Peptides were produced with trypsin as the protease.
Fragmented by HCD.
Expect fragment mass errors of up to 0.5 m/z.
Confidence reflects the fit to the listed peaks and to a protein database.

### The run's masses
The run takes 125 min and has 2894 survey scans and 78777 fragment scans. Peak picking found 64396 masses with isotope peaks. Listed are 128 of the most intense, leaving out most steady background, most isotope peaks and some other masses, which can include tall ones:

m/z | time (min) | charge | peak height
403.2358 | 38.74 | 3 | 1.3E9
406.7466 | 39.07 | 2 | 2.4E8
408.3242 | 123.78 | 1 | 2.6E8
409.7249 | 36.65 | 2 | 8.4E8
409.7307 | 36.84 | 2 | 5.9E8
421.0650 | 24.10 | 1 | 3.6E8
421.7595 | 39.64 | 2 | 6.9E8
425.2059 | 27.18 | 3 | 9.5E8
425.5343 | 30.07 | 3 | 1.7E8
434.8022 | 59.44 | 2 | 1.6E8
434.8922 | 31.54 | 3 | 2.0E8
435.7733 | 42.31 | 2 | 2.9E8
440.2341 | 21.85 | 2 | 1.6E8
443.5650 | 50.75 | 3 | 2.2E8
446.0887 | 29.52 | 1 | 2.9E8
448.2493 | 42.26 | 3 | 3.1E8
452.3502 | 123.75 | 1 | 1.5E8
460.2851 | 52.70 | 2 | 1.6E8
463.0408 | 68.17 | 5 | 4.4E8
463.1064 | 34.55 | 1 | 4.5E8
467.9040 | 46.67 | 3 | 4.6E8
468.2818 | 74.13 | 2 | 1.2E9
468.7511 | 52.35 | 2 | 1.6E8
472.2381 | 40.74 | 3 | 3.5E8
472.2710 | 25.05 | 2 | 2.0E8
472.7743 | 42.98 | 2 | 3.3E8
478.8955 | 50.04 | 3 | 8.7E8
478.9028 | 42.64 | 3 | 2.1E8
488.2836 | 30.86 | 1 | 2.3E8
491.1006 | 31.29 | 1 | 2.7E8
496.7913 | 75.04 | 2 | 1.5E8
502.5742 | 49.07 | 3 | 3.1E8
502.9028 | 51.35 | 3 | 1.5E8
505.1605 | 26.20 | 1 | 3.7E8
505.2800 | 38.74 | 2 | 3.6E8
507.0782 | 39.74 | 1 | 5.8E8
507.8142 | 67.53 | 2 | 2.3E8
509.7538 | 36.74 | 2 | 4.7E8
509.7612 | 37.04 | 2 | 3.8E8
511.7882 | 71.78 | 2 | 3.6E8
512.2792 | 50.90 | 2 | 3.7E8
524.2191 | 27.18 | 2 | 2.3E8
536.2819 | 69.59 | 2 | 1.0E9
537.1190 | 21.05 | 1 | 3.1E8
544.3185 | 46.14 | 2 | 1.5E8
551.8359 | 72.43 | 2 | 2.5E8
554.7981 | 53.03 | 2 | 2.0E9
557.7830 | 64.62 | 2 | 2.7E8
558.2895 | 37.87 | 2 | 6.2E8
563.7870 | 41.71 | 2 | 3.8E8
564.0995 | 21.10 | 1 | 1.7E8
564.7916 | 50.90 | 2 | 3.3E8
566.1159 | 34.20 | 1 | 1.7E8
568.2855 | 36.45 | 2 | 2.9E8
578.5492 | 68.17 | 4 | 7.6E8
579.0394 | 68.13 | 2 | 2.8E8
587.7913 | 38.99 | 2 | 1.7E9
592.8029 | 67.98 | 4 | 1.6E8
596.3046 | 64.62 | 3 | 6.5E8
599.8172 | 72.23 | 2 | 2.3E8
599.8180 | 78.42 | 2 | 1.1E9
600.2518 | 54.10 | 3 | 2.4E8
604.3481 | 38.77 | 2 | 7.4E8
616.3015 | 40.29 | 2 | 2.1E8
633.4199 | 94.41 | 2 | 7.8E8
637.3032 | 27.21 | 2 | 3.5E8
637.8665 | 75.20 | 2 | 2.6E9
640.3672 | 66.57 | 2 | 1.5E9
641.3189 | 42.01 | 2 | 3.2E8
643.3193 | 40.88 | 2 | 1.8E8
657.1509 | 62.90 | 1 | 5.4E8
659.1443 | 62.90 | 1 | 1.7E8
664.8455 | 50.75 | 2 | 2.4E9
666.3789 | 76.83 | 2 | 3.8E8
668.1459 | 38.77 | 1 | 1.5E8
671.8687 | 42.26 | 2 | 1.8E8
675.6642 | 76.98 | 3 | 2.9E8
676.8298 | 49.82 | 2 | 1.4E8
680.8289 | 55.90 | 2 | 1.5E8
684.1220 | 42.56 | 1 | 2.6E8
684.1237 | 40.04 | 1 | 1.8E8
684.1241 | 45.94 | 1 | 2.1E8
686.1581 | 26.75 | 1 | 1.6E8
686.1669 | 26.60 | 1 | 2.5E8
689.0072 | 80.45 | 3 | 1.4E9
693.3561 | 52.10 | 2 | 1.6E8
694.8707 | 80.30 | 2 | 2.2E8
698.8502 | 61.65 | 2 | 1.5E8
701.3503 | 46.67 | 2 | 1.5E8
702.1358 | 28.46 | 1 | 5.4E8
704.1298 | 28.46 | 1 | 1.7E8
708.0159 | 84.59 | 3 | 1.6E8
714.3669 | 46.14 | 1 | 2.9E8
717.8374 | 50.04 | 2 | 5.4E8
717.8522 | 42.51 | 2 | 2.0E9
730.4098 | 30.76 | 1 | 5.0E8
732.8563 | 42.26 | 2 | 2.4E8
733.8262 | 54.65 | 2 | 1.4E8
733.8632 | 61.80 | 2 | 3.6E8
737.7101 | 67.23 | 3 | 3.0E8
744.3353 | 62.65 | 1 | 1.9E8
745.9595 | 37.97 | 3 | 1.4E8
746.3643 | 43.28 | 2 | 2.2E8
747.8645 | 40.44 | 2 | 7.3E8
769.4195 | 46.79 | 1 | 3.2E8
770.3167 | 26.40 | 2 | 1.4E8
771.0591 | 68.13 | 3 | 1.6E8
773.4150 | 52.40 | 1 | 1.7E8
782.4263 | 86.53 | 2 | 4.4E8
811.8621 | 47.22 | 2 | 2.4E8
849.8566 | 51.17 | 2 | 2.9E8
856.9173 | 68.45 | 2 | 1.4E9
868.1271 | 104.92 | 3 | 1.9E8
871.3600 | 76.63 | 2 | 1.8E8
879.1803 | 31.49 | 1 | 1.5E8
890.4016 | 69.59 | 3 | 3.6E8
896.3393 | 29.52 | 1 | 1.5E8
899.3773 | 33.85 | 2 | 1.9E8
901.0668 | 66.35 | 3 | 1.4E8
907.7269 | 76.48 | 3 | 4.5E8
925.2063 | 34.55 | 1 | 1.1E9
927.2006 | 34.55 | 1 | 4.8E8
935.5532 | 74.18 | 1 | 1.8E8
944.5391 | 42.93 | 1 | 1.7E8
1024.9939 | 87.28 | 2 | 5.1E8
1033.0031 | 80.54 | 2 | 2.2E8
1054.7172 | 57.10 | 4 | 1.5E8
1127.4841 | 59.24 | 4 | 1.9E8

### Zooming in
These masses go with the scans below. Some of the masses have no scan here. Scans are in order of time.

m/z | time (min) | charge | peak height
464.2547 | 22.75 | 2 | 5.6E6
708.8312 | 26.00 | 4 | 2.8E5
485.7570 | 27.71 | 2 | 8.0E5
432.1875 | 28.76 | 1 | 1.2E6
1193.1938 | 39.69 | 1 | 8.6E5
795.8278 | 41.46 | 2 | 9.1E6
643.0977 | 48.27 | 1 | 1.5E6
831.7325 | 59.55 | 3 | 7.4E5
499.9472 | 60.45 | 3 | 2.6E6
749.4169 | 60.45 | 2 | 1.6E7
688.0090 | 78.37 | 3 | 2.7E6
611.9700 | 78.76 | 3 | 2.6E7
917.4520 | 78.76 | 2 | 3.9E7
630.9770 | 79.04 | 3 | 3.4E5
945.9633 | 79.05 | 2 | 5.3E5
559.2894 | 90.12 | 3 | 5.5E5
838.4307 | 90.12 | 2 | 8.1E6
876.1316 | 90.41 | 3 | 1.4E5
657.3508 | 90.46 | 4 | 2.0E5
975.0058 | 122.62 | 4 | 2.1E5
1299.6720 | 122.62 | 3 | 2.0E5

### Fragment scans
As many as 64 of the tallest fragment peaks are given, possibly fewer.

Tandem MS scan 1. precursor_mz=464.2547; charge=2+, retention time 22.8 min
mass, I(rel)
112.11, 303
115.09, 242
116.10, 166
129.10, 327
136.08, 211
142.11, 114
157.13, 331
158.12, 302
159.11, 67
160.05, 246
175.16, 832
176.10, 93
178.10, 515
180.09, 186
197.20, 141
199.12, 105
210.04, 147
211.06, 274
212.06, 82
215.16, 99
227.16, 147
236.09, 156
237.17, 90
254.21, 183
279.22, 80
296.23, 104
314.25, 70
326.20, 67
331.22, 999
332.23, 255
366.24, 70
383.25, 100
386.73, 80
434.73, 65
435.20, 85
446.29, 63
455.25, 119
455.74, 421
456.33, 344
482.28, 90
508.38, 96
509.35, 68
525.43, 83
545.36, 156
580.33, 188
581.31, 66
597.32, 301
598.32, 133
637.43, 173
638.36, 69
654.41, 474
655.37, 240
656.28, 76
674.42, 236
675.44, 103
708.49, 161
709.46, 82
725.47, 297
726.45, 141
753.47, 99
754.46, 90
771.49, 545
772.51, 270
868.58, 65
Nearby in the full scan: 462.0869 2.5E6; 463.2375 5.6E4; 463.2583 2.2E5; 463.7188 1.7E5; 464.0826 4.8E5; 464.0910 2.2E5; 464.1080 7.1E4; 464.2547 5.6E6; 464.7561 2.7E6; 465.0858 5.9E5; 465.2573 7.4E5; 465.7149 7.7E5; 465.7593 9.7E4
Peptide matches:
1. RPEVDGVR (confidence 0.99)
Peak identities: 175.16 (y1), 331.22 (y3), 446.29 (y4), 545.36 (y5), 674.42 (y6), 771.49 (y7), 254.21 (b2), 383.25 (b3), 482.28 (b4), 597.32 (b5), 654.41 (b6), 753.47 (b7), 157.13 (y1-H2O), 314.25 (y3-NH3), 366.24 (b3-NH3), 580.33 (b5-NH3), 637.43 (b6-NH3), 129.10 (a1), 725.47 (a7), 455.74 (precursor-H2O^2), 581.31 (b5-NH3 iso1), 598.32 (b5 iso1), 638.36 (b6-NH3 iso1), 655.37 (b6 iso1), 675.44 (y6 iso1), 772.51 (y7 iso1)

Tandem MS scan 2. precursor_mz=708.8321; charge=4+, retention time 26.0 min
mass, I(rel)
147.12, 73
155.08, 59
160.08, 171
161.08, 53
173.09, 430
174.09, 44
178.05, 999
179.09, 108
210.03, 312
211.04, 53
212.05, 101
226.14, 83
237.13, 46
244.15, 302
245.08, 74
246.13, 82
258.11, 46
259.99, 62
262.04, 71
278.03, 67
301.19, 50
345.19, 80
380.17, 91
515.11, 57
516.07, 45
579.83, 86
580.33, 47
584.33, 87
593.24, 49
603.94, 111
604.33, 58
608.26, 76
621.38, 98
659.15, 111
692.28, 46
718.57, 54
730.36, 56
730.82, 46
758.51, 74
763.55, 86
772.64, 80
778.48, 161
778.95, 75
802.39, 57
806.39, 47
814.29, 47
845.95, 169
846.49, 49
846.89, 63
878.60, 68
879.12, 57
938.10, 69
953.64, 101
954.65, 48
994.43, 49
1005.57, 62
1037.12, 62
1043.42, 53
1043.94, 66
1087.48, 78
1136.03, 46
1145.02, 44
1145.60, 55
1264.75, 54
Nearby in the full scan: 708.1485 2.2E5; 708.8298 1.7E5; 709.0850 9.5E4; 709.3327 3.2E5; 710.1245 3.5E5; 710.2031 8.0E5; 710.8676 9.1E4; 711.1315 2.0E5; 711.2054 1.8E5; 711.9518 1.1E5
Peptide matches: not identified

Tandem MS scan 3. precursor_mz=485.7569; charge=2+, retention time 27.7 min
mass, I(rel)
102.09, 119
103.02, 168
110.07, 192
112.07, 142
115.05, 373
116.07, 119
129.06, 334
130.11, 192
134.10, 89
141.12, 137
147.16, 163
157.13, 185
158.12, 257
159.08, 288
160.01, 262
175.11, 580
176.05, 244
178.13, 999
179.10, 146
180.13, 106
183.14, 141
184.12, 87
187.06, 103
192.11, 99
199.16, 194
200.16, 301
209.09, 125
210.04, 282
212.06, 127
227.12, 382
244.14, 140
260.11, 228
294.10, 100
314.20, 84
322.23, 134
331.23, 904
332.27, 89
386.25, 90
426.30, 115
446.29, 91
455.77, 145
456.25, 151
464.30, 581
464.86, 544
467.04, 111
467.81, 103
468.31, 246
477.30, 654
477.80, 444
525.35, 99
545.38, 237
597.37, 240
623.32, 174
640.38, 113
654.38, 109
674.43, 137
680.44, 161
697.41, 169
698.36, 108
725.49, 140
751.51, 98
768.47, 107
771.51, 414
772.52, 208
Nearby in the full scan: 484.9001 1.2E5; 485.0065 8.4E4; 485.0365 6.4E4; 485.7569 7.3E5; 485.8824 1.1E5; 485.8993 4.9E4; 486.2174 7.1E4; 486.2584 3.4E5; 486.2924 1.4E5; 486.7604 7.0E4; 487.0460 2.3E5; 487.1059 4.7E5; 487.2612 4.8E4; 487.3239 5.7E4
Relative to scan 1, this peptide measures about 43.00 Da heavier. Recurring here: scan 1's y1, y3, y4, y5, y6 and y7. Shifted by that mass: scan 1's b3 to 426.30, b4 to 525.35, b5 to 640.38, b6 to 697.41.
Peptide matches:
1. [Carbamyl]-RPEVDGVR (confidence 0.85)
2. something unlisted (confidence 0.15)
Peak identities: 175.11 (y1), 331.23 (y3), 446.29 (y4), 545.38 (y5), 674.43 (y6), 771.51 (y7), 386.25 (y7^2), 200.16 (b1), 426.30 (b3), 525.35 (b4), 640.38 (b5), 697.41 (b6), 157.13 (y1-H2O), 158.12 (y1-NH3), 314.20 (y3-NH3), 623.32 (b5-NH3), 772.52 (y7 iso1)

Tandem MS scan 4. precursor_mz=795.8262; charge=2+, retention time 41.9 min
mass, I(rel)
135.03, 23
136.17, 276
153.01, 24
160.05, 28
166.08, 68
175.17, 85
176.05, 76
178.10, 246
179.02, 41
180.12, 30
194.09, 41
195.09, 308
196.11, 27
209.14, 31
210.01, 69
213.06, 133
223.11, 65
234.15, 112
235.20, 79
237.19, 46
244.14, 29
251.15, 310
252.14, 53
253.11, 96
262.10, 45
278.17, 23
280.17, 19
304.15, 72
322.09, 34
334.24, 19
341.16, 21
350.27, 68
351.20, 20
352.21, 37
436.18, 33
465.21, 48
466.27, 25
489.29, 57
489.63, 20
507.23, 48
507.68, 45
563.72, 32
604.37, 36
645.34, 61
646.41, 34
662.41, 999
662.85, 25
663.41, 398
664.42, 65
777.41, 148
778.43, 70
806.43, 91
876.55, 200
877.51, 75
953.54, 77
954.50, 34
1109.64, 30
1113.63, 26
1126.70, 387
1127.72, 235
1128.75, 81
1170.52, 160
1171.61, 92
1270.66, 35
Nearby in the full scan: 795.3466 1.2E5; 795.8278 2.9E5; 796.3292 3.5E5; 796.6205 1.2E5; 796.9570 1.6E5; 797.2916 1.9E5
Peptide matches:
1. GTYVGC[Carbamidomethyl]FSDDGQER (confidence 0.90)
Peak identities: 175.17 (y1), 489.29 (y4), 604.37 (y5), 806.43 (y7), 953.54 (y8), 1113.63 (y9), 1170.52 (y10), 322.09 (b3), 1270.66 (b12-NH3), 136.17 (immonium Y), 954.50 (y8 iso1), 1171.61 (y10 iso1)

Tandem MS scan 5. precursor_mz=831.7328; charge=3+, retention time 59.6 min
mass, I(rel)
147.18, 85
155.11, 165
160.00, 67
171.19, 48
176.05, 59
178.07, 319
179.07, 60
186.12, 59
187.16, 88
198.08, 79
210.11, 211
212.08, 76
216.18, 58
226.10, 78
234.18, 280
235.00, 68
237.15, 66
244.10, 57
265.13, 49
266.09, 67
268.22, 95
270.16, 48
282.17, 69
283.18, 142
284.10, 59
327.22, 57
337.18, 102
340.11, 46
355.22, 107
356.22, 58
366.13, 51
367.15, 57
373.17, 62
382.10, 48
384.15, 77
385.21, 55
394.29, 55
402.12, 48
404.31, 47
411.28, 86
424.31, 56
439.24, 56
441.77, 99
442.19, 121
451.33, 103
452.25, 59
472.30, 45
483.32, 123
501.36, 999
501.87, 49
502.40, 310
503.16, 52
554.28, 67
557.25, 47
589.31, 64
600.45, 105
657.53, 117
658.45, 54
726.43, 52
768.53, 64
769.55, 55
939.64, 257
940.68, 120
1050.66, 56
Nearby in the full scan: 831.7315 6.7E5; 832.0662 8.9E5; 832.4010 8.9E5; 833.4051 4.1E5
Peptide matches:
1. GSAGEGLDGPDGDQGLQGPQGVPGISK (confidence 0.90)
Peak identities: 147.18 (y1), 234.18 (y2), 404.31 (y4), 501.36 (y5), 600.45 (y6), 441.77 (y9^2), 939.64 (y10), 483.32 (y5-H2O), 768.53 (y8-NH3), 1050.66 (y11-NH3), 554.28 (b7-H2O), 726.43 (b9-H2O), 657.53 (y7 or b15^2), 940.68 (y10 iso1)

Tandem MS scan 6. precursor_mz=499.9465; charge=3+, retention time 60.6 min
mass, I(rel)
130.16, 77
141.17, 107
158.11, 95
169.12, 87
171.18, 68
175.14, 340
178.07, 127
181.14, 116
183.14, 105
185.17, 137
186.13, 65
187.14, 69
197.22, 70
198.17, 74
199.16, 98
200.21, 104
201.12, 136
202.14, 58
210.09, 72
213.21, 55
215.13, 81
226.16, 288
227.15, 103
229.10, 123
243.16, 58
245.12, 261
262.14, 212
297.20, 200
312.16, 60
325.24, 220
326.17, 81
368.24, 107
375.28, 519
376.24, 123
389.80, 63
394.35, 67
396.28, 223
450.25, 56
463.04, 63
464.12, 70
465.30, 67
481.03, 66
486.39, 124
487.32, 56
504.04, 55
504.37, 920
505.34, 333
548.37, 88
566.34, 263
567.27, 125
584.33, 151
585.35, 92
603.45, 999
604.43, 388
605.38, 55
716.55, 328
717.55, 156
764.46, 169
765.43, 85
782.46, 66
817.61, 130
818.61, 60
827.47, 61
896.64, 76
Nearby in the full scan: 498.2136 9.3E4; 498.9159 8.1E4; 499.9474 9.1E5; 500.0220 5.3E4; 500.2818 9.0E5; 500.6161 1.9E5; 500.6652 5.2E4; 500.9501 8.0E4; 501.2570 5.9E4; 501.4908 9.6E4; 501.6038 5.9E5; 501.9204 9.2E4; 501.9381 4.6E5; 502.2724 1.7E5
Peptide matches:
1. APQVSTPTLVEISR (confidence 0.99)
Peak identities: 175.14 (y1), 262.14 (y2), 375.28 (y3), 504.37 (y4), 603.45 (y5), 716.55 (y6), 817.61 (y7), 169.12 (b2), 297.20 (b3), 396.28 (b4), 584.33 (b6), 782.46 (b8), 158.11 (y1-NH3), 486.39 (y4-H2O), 566.34 (b6-H2O), 764.46 (b8-H2O), 141.17 (a2), 368.24 (a4), 376.24 (y3 iso1), 505.34 (y4 iso1), 567.27 (b6-H2O iso1), 604.43 (y5 iso1), 717.55 (y6 iso1), 765.43 (b8-H2O iso1), 818.61 (y7 iso1)

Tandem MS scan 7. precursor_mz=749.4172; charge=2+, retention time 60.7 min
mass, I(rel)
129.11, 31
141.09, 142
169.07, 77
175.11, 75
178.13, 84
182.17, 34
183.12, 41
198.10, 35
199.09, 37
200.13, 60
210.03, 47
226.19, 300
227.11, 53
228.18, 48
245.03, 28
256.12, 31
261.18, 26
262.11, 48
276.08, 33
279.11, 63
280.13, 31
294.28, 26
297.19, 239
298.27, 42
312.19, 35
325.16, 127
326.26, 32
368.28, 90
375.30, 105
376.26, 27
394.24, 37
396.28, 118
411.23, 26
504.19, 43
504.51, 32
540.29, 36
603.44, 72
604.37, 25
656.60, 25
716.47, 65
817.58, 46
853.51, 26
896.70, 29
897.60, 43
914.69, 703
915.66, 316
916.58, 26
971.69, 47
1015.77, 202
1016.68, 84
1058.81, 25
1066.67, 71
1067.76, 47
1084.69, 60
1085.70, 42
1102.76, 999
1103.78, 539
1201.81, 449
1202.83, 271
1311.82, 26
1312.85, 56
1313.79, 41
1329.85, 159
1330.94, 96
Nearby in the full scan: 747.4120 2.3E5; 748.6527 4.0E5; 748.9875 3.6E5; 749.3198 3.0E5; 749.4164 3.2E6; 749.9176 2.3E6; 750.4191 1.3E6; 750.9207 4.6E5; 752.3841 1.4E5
Same neutral mass as scan 6, at another charge and at about the same time. Shared peaks include that scan's b3, b4, y1, y2, y3, y5, y6 and y7.
Peptide matches:
1. APQVSTPTLVEISR (confidence 0.99)
Peak identities: 175.11 (y1), 262.11 (y2), 375.30 (y3), 603.44 (y5), 716.47 (y6), 817.58 (y7), 914.69 (y8), 1015.77 (y9), 1102.76 (y10), 1201.81 (y11), 1329.85 (y12), 169.07 (b2), 297.19 (b3), 396.28 (b4), 897.60 (y8-NH3), 1084.69 (y10-H2O), 1311.82 (y12-H2O), 1312.85 (y12-NH3), 141.09 (a2), 368.28 (a4), 376.26 (y3 iso1), 604.37 (y5 iso1), 915.66 (y8 iso1), 1016.68 (y9 iso1), 1103.78 (y10 iso1), 1202.83 (y11 iso1), 1313.79 (y12-NH3 iso1), 1330.94 (y12 iso1)

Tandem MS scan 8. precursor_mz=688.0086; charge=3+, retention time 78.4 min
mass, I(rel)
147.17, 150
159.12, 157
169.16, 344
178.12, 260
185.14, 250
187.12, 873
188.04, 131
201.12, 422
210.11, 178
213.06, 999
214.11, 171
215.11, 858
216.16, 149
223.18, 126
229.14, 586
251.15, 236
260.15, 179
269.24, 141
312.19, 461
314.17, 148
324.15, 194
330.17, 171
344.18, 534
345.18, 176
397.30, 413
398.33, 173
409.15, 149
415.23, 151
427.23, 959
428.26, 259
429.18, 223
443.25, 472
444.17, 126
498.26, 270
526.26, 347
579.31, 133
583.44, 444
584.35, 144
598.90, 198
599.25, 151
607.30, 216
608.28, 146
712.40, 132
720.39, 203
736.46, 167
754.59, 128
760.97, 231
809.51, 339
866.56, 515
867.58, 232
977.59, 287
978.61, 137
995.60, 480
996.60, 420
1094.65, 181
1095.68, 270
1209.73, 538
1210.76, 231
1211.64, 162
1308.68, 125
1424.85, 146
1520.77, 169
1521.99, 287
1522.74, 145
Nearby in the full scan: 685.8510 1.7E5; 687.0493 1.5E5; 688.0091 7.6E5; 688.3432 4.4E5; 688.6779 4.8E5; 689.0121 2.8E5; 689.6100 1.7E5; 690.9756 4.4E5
Peptide matches:
1. VDIDVPDVDVEGPEWHLK (confidence 0.99)
Peak identities: 147.17 (y1), 260.15 (y2), 397.30 (y3), 583.44 (y4), 809.51 (y6), 866.56 (y7), 995.60 (y8), 498.26 (y8^2), 1094.65 (y9), 1209.73 (y10), 1308.68 (y11), 1520.77 (y13), 760.97 (y13^2), 579.31 (y15^3), 215.11 (b2), 443.25 (b4), 754.59 (b7), 598.90 (b11^2), 977.59 (y8-H2O), 736.46 (b7-H2O), 187.12 (a2), 712.40 (y5 or y12^2), 159.12 (immonium W), 444.17 (b4 iso1), 584.35 (y4 iso1), 867.58 (y7 iso1), 978.61 (y8-H2O iso1), 1210.76 (y10 iso1)

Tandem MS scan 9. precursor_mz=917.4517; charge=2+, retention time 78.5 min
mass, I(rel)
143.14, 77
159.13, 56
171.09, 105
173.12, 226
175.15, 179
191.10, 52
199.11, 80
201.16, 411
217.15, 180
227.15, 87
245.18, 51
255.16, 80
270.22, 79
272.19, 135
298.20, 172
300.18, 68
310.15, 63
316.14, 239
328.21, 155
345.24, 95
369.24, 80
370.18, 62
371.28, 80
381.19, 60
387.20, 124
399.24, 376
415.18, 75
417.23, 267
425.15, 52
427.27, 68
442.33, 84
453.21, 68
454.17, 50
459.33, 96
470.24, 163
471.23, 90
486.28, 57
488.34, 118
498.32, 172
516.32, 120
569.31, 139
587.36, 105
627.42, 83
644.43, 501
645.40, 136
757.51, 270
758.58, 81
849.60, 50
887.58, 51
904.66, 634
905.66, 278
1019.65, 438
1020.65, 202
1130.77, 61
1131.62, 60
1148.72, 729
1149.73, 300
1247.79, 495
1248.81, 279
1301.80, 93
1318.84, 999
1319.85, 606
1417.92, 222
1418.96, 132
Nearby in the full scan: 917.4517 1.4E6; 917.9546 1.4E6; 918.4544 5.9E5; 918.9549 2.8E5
Peptide matches:
1. AEDTVAVEDFLGQNGLR (confidence 0.99)
Peak identities: 175.15 (y1), 345.24 (y3), 459.33 (y4), 644.43 (y6), 757.51 (y7), 904.66 (y8), 1019.65 (y9), 1148.72 (y10), 1247.79 (y11), 1318.84 (y12), 1417.92 (y13), 201.16 (b2), 316.14 (b3), 417.23 (b4), 516.32 (b5), 270.22 (y2-H2O), 442.33 (y4-NH3), 627.42 (y6-NH3), 887.58 (y8-NH3), 1130.77 (y10-H2O), 1301.80 (y12-NH3), 298.20 (b3-H2O), 399.24 (b4-H2O), 498.32 (b5-H2O), 569.31 (b6-H2O), 173.12 (a2), 488.34 (a5), 587.36 (b6 or y5), 645.40 (y6 iso1), 758.58 (y7 iso1), 905.66 (y8 iso1), 1020.65 (y9 iso1), 1149.73 (y10 iso1), 1248.81 (y11 iso1), 1319.85 (y12 iso1), 1418.96 (y13 iso1)

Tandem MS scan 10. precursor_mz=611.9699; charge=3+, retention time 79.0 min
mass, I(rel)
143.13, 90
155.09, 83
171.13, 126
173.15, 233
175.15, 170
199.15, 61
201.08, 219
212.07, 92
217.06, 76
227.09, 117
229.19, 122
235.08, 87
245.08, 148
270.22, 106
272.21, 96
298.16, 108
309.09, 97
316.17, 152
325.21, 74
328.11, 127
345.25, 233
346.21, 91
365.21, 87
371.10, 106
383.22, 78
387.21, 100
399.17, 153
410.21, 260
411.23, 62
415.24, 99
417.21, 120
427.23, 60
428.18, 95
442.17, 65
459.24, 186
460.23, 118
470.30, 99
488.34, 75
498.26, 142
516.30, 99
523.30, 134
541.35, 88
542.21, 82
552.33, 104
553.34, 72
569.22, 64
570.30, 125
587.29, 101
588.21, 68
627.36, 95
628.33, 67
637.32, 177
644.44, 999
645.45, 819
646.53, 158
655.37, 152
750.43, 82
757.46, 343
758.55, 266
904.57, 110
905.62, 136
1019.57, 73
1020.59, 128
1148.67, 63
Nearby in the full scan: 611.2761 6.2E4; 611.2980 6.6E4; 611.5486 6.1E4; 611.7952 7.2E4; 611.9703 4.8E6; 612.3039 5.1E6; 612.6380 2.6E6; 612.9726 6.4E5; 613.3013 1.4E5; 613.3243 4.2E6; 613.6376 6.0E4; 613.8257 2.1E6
Same neutral mass as scan 9, at another charge. The peaks in common include scan 9's y1, y3, y4, y6, y7, y8, y9 and y10.
Peptide matches:
1. AEDTVAVEDFLGQNGLR (confidence 0.99)
Peak identities: 175.15 (y1), 345.25 (y3), 459.24 (y4), 644.44 (y6), 757.46 (y7), 904.57 (y8), 1019.57 (y9), 1148.67 (y10), 201.08 (b2), 316.17 (b3), 417.21 (b4), 516.30 (b5), 270.22 (y2-H2O), 442.17 (y4-NH3), 627.36 (y6-NH3), 298.16 (b3-H2O), 498.26 (b5-H2O), 488.34 (a5), 173.15 (a2 or y3^2), 399.17 (b4-H2O or b8-H2O^2), 570.30 (y5-NH3 or b6-NH3), 587.29 (b6 or y5)

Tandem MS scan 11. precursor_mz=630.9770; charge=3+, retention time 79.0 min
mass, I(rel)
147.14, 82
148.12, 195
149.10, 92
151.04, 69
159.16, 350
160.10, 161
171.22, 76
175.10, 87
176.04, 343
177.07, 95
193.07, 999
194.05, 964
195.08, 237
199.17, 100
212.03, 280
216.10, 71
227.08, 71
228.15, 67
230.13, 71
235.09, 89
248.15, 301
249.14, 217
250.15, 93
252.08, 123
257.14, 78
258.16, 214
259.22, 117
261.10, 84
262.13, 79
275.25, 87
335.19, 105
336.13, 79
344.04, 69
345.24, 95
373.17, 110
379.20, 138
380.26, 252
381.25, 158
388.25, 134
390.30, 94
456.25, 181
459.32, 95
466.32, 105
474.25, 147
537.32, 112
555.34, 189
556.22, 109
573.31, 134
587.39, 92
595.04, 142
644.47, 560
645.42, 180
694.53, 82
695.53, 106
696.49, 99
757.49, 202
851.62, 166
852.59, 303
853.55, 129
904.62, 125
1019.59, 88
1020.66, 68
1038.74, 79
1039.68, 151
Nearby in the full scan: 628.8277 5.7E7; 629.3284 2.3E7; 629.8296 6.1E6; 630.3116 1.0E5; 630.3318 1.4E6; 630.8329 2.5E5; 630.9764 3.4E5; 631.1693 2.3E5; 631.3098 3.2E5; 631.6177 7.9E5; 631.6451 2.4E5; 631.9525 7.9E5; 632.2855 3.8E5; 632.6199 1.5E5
Relative to scan 9, the neutral mass is about 57.02 Da heavier. Shared peaks include that scan's y1, y3, y4, y6, y7, y8 and y9. Moved by the same mass: scan 9's b2 to 258.16, b3 to 373.17, b4 to 474.25, b5 to 573.31.
Peptide matches:
1. [Carbamidomethyl]-AEDTVAVEDFLGQNGLR (confidence 0.65)
2. AE[Carbamidomethyl]DTVAVEDFLGQNGLR (confidence 0.05)
3. something unlisted (confidence 0.30)
The peaks do not settle the modification site.
Peak identities (top candidate): 175.10 (y1), 345.24 (y3), 459.32 (y4), 587.39 (y5), 644.47 (y6), 757.49 (y7), 904.62 (y8), 1019.59 (y9), 258.16 (b2), 373.17 (b3), 474.25 (b4), 573.31 (b5), 456.25 (b4-H2O), 555.34 (b5-H2O), 645.42 (y6 iso1), 1020.66 (y9 iso1)

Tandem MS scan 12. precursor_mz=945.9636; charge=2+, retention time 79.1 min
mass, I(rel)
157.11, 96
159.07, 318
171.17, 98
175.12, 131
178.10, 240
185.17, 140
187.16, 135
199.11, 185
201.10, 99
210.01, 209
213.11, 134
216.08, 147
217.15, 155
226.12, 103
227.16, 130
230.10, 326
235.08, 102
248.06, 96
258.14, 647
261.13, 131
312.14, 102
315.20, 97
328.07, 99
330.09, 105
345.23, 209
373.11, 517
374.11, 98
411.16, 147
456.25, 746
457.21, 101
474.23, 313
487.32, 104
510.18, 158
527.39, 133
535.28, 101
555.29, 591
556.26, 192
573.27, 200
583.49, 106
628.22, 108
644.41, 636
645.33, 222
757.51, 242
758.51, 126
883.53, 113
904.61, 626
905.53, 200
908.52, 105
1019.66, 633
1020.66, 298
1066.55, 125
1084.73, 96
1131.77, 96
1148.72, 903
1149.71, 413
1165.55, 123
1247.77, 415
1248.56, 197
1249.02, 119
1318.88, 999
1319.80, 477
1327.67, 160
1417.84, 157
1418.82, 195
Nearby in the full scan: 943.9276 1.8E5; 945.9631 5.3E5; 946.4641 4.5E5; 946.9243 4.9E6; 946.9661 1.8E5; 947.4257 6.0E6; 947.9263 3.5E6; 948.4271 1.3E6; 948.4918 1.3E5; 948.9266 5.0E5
Relative to scan 9, this peptide measures about 57.02 Da heavier. The peaks in common include that scan's y1, y7, y8, y9, y10, y11, y12 and y13. Shifted by that mass: that scan's b2 to 258.14, b3 to 373.11, b4 to 474.23, b5 to 573.27.
Peptide matches:
1. [Carbamidomethyl]-AEDTVAVEDFLGQNGLR (confidence 0.50)
2. AE[Carbamidomethyl]DTVAVEDFLGQNGLR (confidence 0.15)
3. something unlisted (confidence 0.35)
The peaks do not settle the modification site.
Peak identities (top candidate): 175.12 (y1), 757.51 (y7), 904.61 (y8), 1019.66 (y9), 1148.72 (y10), 1247.77 (y11), 1318.88 (y12), 1417.84 (y13), 258.14 (b2), 373.11 (b3), 474.23 (b4), 573.27 (b5), 157.11 (y1-H2O), 456.25 (b4-H2O), 555.29 (b5-H2O), 230.10 (a2), 345.23 (a3 or y3), 644.41 (y6 or b6), 374.11 (b3 iso1), 457.21 (b4-H2O iso1), 556.26 (b5-H2O iso1), 758.51 (y7 iso1), 905.53 (y8 iso1), 1020.66 (y9 iso1), 1149.71 (y10 iso1), 1319.80 (y12 iso1)

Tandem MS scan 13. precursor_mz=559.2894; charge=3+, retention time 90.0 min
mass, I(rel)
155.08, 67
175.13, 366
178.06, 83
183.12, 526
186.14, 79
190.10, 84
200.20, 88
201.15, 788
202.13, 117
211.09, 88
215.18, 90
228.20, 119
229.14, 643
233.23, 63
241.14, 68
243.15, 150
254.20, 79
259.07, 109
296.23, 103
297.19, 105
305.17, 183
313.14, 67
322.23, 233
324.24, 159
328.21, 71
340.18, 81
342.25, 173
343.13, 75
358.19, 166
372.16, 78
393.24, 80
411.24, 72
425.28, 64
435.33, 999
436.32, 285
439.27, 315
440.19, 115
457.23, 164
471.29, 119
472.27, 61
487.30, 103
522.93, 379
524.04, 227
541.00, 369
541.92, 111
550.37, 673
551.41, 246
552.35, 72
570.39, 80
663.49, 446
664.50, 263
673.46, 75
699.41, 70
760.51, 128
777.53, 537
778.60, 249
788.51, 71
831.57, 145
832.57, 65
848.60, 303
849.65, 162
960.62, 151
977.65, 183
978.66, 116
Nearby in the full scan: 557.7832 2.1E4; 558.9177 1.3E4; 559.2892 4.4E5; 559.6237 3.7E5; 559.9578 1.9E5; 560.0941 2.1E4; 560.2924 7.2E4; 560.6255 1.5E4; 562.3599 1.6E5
Peptide matches:
1. EVLDLEEANLDLFR (confidence 0.99)
Peak identities: 175.13 (y1), 322.23 (y2), 435.33 (y3), 550.37 (y4), 663.49 (y5), 777.53 (y6), 848.60 (y7), 977.65 (y8), 229.14 (b2), 342.25 (b3), 457.23 (b4), 570.39 (b5), 699.41 (b6), 305.17 (y2-NH3), 211.09 (b2-H2O), 324.24 (b3-H2O), 439.27 (b4-H2O), 201.15 (a2), 436.32 (y3 iso1), 440.19 (b4-H2O iso1), 551.41 (y4 iso1), 778.60 (y6 iso1), 849.65 (y7 iso1), 978.66 (y8 iso1)

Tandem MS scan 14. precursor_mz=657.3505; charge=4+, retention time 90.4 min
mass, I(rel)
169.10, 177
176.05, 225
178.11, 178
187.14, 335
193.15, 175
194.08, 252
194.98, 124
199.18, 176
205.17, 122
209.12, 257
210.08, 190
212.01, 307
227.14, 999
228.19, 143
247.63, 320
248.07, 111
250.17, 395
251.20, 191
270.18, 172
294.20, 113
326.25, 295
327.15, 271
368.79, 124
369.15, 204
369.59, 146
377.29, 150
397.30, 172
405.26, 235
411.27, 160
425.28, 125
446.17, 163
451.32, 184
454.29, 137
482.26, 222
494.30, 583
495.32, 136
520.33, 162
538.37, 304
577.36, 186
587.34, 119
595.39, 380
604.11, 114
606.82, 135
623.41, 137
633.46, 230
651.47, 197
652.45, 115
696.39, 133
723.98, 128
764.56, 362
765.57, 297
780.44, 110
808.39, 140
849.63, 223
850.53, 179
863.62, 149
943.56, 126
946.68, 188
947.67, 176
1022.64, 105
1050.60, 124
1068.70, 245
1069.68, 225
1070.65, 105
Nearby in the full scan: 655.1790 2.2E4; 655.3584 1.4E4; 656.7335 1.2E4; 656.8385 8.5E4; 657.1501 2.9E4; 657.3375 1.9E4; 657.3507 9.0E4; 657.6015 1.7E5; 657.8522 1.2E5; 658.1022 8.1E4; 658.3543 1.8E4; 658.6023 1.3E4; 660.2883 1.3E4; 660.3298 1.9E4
Peptide matches:
1. LLSHSLLVTLAC[Carbamidomethyl]HLPNDFTPAVHA (confidence 0.99)
Peak identities: 227.14 (y2), 326.25 (y3), 397.30 (y4), 494.30 (y5), 247.63 (y5^2), 595.39 (y6), 1068.70 (y10), 451.32 (b4), 538.37 (b5), 651.47 (b6), 764.56 (b7), 863.62 (b8), 209.12 (y2-H2O), 577.36 (y6-H2O), 1050.60 (y10-H2O), 633.46 (b6-H2O), 199.18 (y4^2 or a2), 495.32 (y5 iso1)

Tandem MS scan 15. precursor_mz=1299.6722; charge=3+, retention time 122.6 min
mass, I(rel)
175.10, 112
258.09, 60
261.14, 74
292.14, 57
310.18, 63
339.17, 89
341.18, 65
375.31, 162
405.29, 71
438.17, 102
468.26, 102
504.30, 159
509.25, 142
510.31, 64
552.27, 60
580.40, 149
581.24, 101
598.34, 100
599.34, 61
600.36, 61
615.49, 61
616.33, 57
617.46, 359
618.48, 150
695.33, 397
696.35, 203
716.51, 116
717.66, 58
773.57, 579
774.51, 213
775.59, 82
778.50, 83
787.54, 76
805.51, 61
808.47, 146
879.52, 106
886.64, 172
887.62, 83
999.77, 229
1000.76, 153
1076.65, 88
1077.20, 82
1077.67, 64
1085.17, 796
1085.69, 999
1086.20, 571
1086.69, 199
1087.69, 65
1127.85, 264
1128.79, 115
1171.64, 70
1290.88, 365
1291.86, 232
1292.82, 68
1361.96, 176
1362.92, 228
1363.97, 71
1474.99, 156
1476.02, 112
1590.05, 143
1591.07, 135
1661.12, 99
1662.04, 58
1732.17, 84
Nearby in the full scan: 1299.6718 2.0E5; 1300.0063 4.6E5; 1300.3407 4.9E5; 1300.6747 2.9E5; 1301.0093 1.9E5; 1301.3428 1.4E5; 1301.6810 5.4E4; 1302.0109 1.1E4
Peptide matches:
1. FLVSTSTSPLQEFYGAPPDQAADLAYQLLGVLESLR (confidence 0.90)
Peak identities: 175.10 (y1), 375.31 (y3), 504.30 (y4), 617.46 (y5), 716.51 (y6), 773.57 (y7), 886.64 (y8), 999.77 (y9), 1127.85 (y10), 1290.88 (y11), 1361.96 (y12), 1474.99 (y13), 1590.05 (y14), 1661.12 (y15), 1732.17 (y16), 1085.17 (y20^2), 261.14 (b2), 805.51 (b8-H2O), 618.48 (y5 iso1), 717.66 (y6 iso1), 774.51 (y7 iso1), 887.62 (y8 iso1), 1000.76 (y9 iso1), 1128.79 (y10 iso1), 1291.86 (y11 iso1), 1476.02 (y13 iso1), 1591.07 (y14 iso1), 1662.04 (y15 iso1)

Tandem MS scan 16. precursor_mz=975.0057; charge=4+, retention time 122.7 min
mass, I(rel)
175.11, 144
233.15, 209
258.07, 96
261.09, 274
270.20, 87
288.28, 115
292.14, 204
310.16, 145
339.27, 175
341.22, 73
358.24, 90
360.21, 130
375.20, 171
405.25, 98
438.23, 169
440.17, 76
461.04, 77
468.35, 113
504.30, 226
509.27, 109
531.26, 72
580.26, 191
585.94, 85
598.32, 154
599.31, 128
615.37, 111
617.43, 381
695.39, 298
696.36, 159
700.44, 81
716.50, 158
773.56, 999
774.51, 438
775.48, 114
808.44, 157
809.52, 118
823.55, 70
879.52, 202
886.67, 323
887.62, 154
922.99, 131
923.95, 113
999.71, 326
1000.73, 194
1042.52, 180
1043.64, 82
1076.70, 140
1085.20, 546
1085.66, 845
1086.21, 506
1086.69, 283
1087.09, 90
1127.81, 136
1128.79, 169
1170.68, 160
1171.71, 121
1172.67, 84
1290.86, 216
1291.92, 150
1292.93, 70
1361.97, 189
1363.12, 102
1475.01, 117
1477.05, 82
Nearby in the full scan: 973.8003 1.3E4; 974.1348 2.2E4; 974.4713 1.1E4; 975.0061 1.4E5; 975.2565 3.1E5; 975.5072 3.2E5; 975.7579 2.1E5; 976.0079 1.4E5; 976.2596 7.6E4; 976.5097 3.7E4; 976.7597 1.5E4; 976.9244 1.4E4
Same neutral mass as scan 15, at another charge and at about the same time. The peaks in common include that scan's y7, y8, y9, y10, y11, y12, y13 and y20^2.
Peptide matches:
1. FLVSTSTSPLQEFYGAPPDQAADLAYQLLGVLESLR (confidence 0.90)
Peak identities: 175.11 (y1), 288.28 (y2), 375.20 (y3), 504.30 (y4), 617.43 (y5), 716.50 (y6), 773.56 (y7), 886.67 (y8), 999.71 (y9), 1127.81 (y10), 1290.86 (y11), 1361.97 (y12), 1475.01 (y13), 1085.20 (y20^2), 261.09 (b2), 360.21 (b3), 823.55 (b8), 461.04 (b9^2), 270.20 (y2-H2O), 358.24 (y3-NH3), 531.26 (b5-NH3), 233.15 (a2), 774.51 (y7 iso1), 887.62 (y8 iso1), 1000.73 (y9 iso1), 1291.92 (y11 iso1), 1363.12 (y12 iso1)

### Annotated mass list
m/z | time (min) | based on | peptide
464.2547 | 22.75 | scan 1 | RPEVDGVR
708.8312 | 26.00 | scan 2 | unassigned
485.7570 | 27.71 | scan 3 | [Carbamyl]-RPEVDGVR
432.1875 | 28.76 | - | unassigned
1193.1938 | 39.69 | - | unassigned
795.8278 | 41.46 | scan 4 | GTYVGC[Carbamidomethyl]FSDDGQER
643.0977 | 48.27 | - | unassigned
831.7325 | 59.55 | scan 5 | GSAGEGLDGPDGDQGLQGPQGVPGISK
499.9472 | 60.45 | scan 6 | APQVSTPTLVEISR
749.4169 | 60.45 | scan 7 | APQVSTPTLVEISR
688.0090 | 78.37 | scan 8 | VDIDVPDVDVEGPEWHLK
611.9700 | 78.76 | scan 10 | AEDTVAVEDFLGQNGLR
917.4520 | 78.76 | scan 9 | AEDTVAVEDFLGQNGLR
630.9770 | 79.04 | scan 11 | [Carbamidomethyl]-AEDTVAVEDFLGQNGLR (uncertain)
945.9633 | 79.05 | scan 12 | [Carbamidomethyl]-AEDTVAVEDFLGQNGLR (uncertain)
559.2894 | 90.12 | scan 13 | EVLDLEEANLDLFR
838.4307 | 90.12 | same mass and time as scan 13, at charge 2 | EVLDLEEANLDLFR
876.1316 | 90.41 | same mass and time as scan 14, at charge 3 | LLSHSLLVTLAC[Carbamidomethyl]HLPNDFTPAVHA
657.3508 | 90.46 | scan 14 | LLSHSLLVTLAC[Carbamidomethyl]HLPNDFTPAVHA
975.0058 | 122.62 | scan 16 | FLVSTSTSPLQEFYGAPPDQAADLAYQLLGVLESLR
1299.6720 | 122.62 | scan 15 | FLVSTSTSPLQEFYGAPPDQAADLAYQLLGVLESLR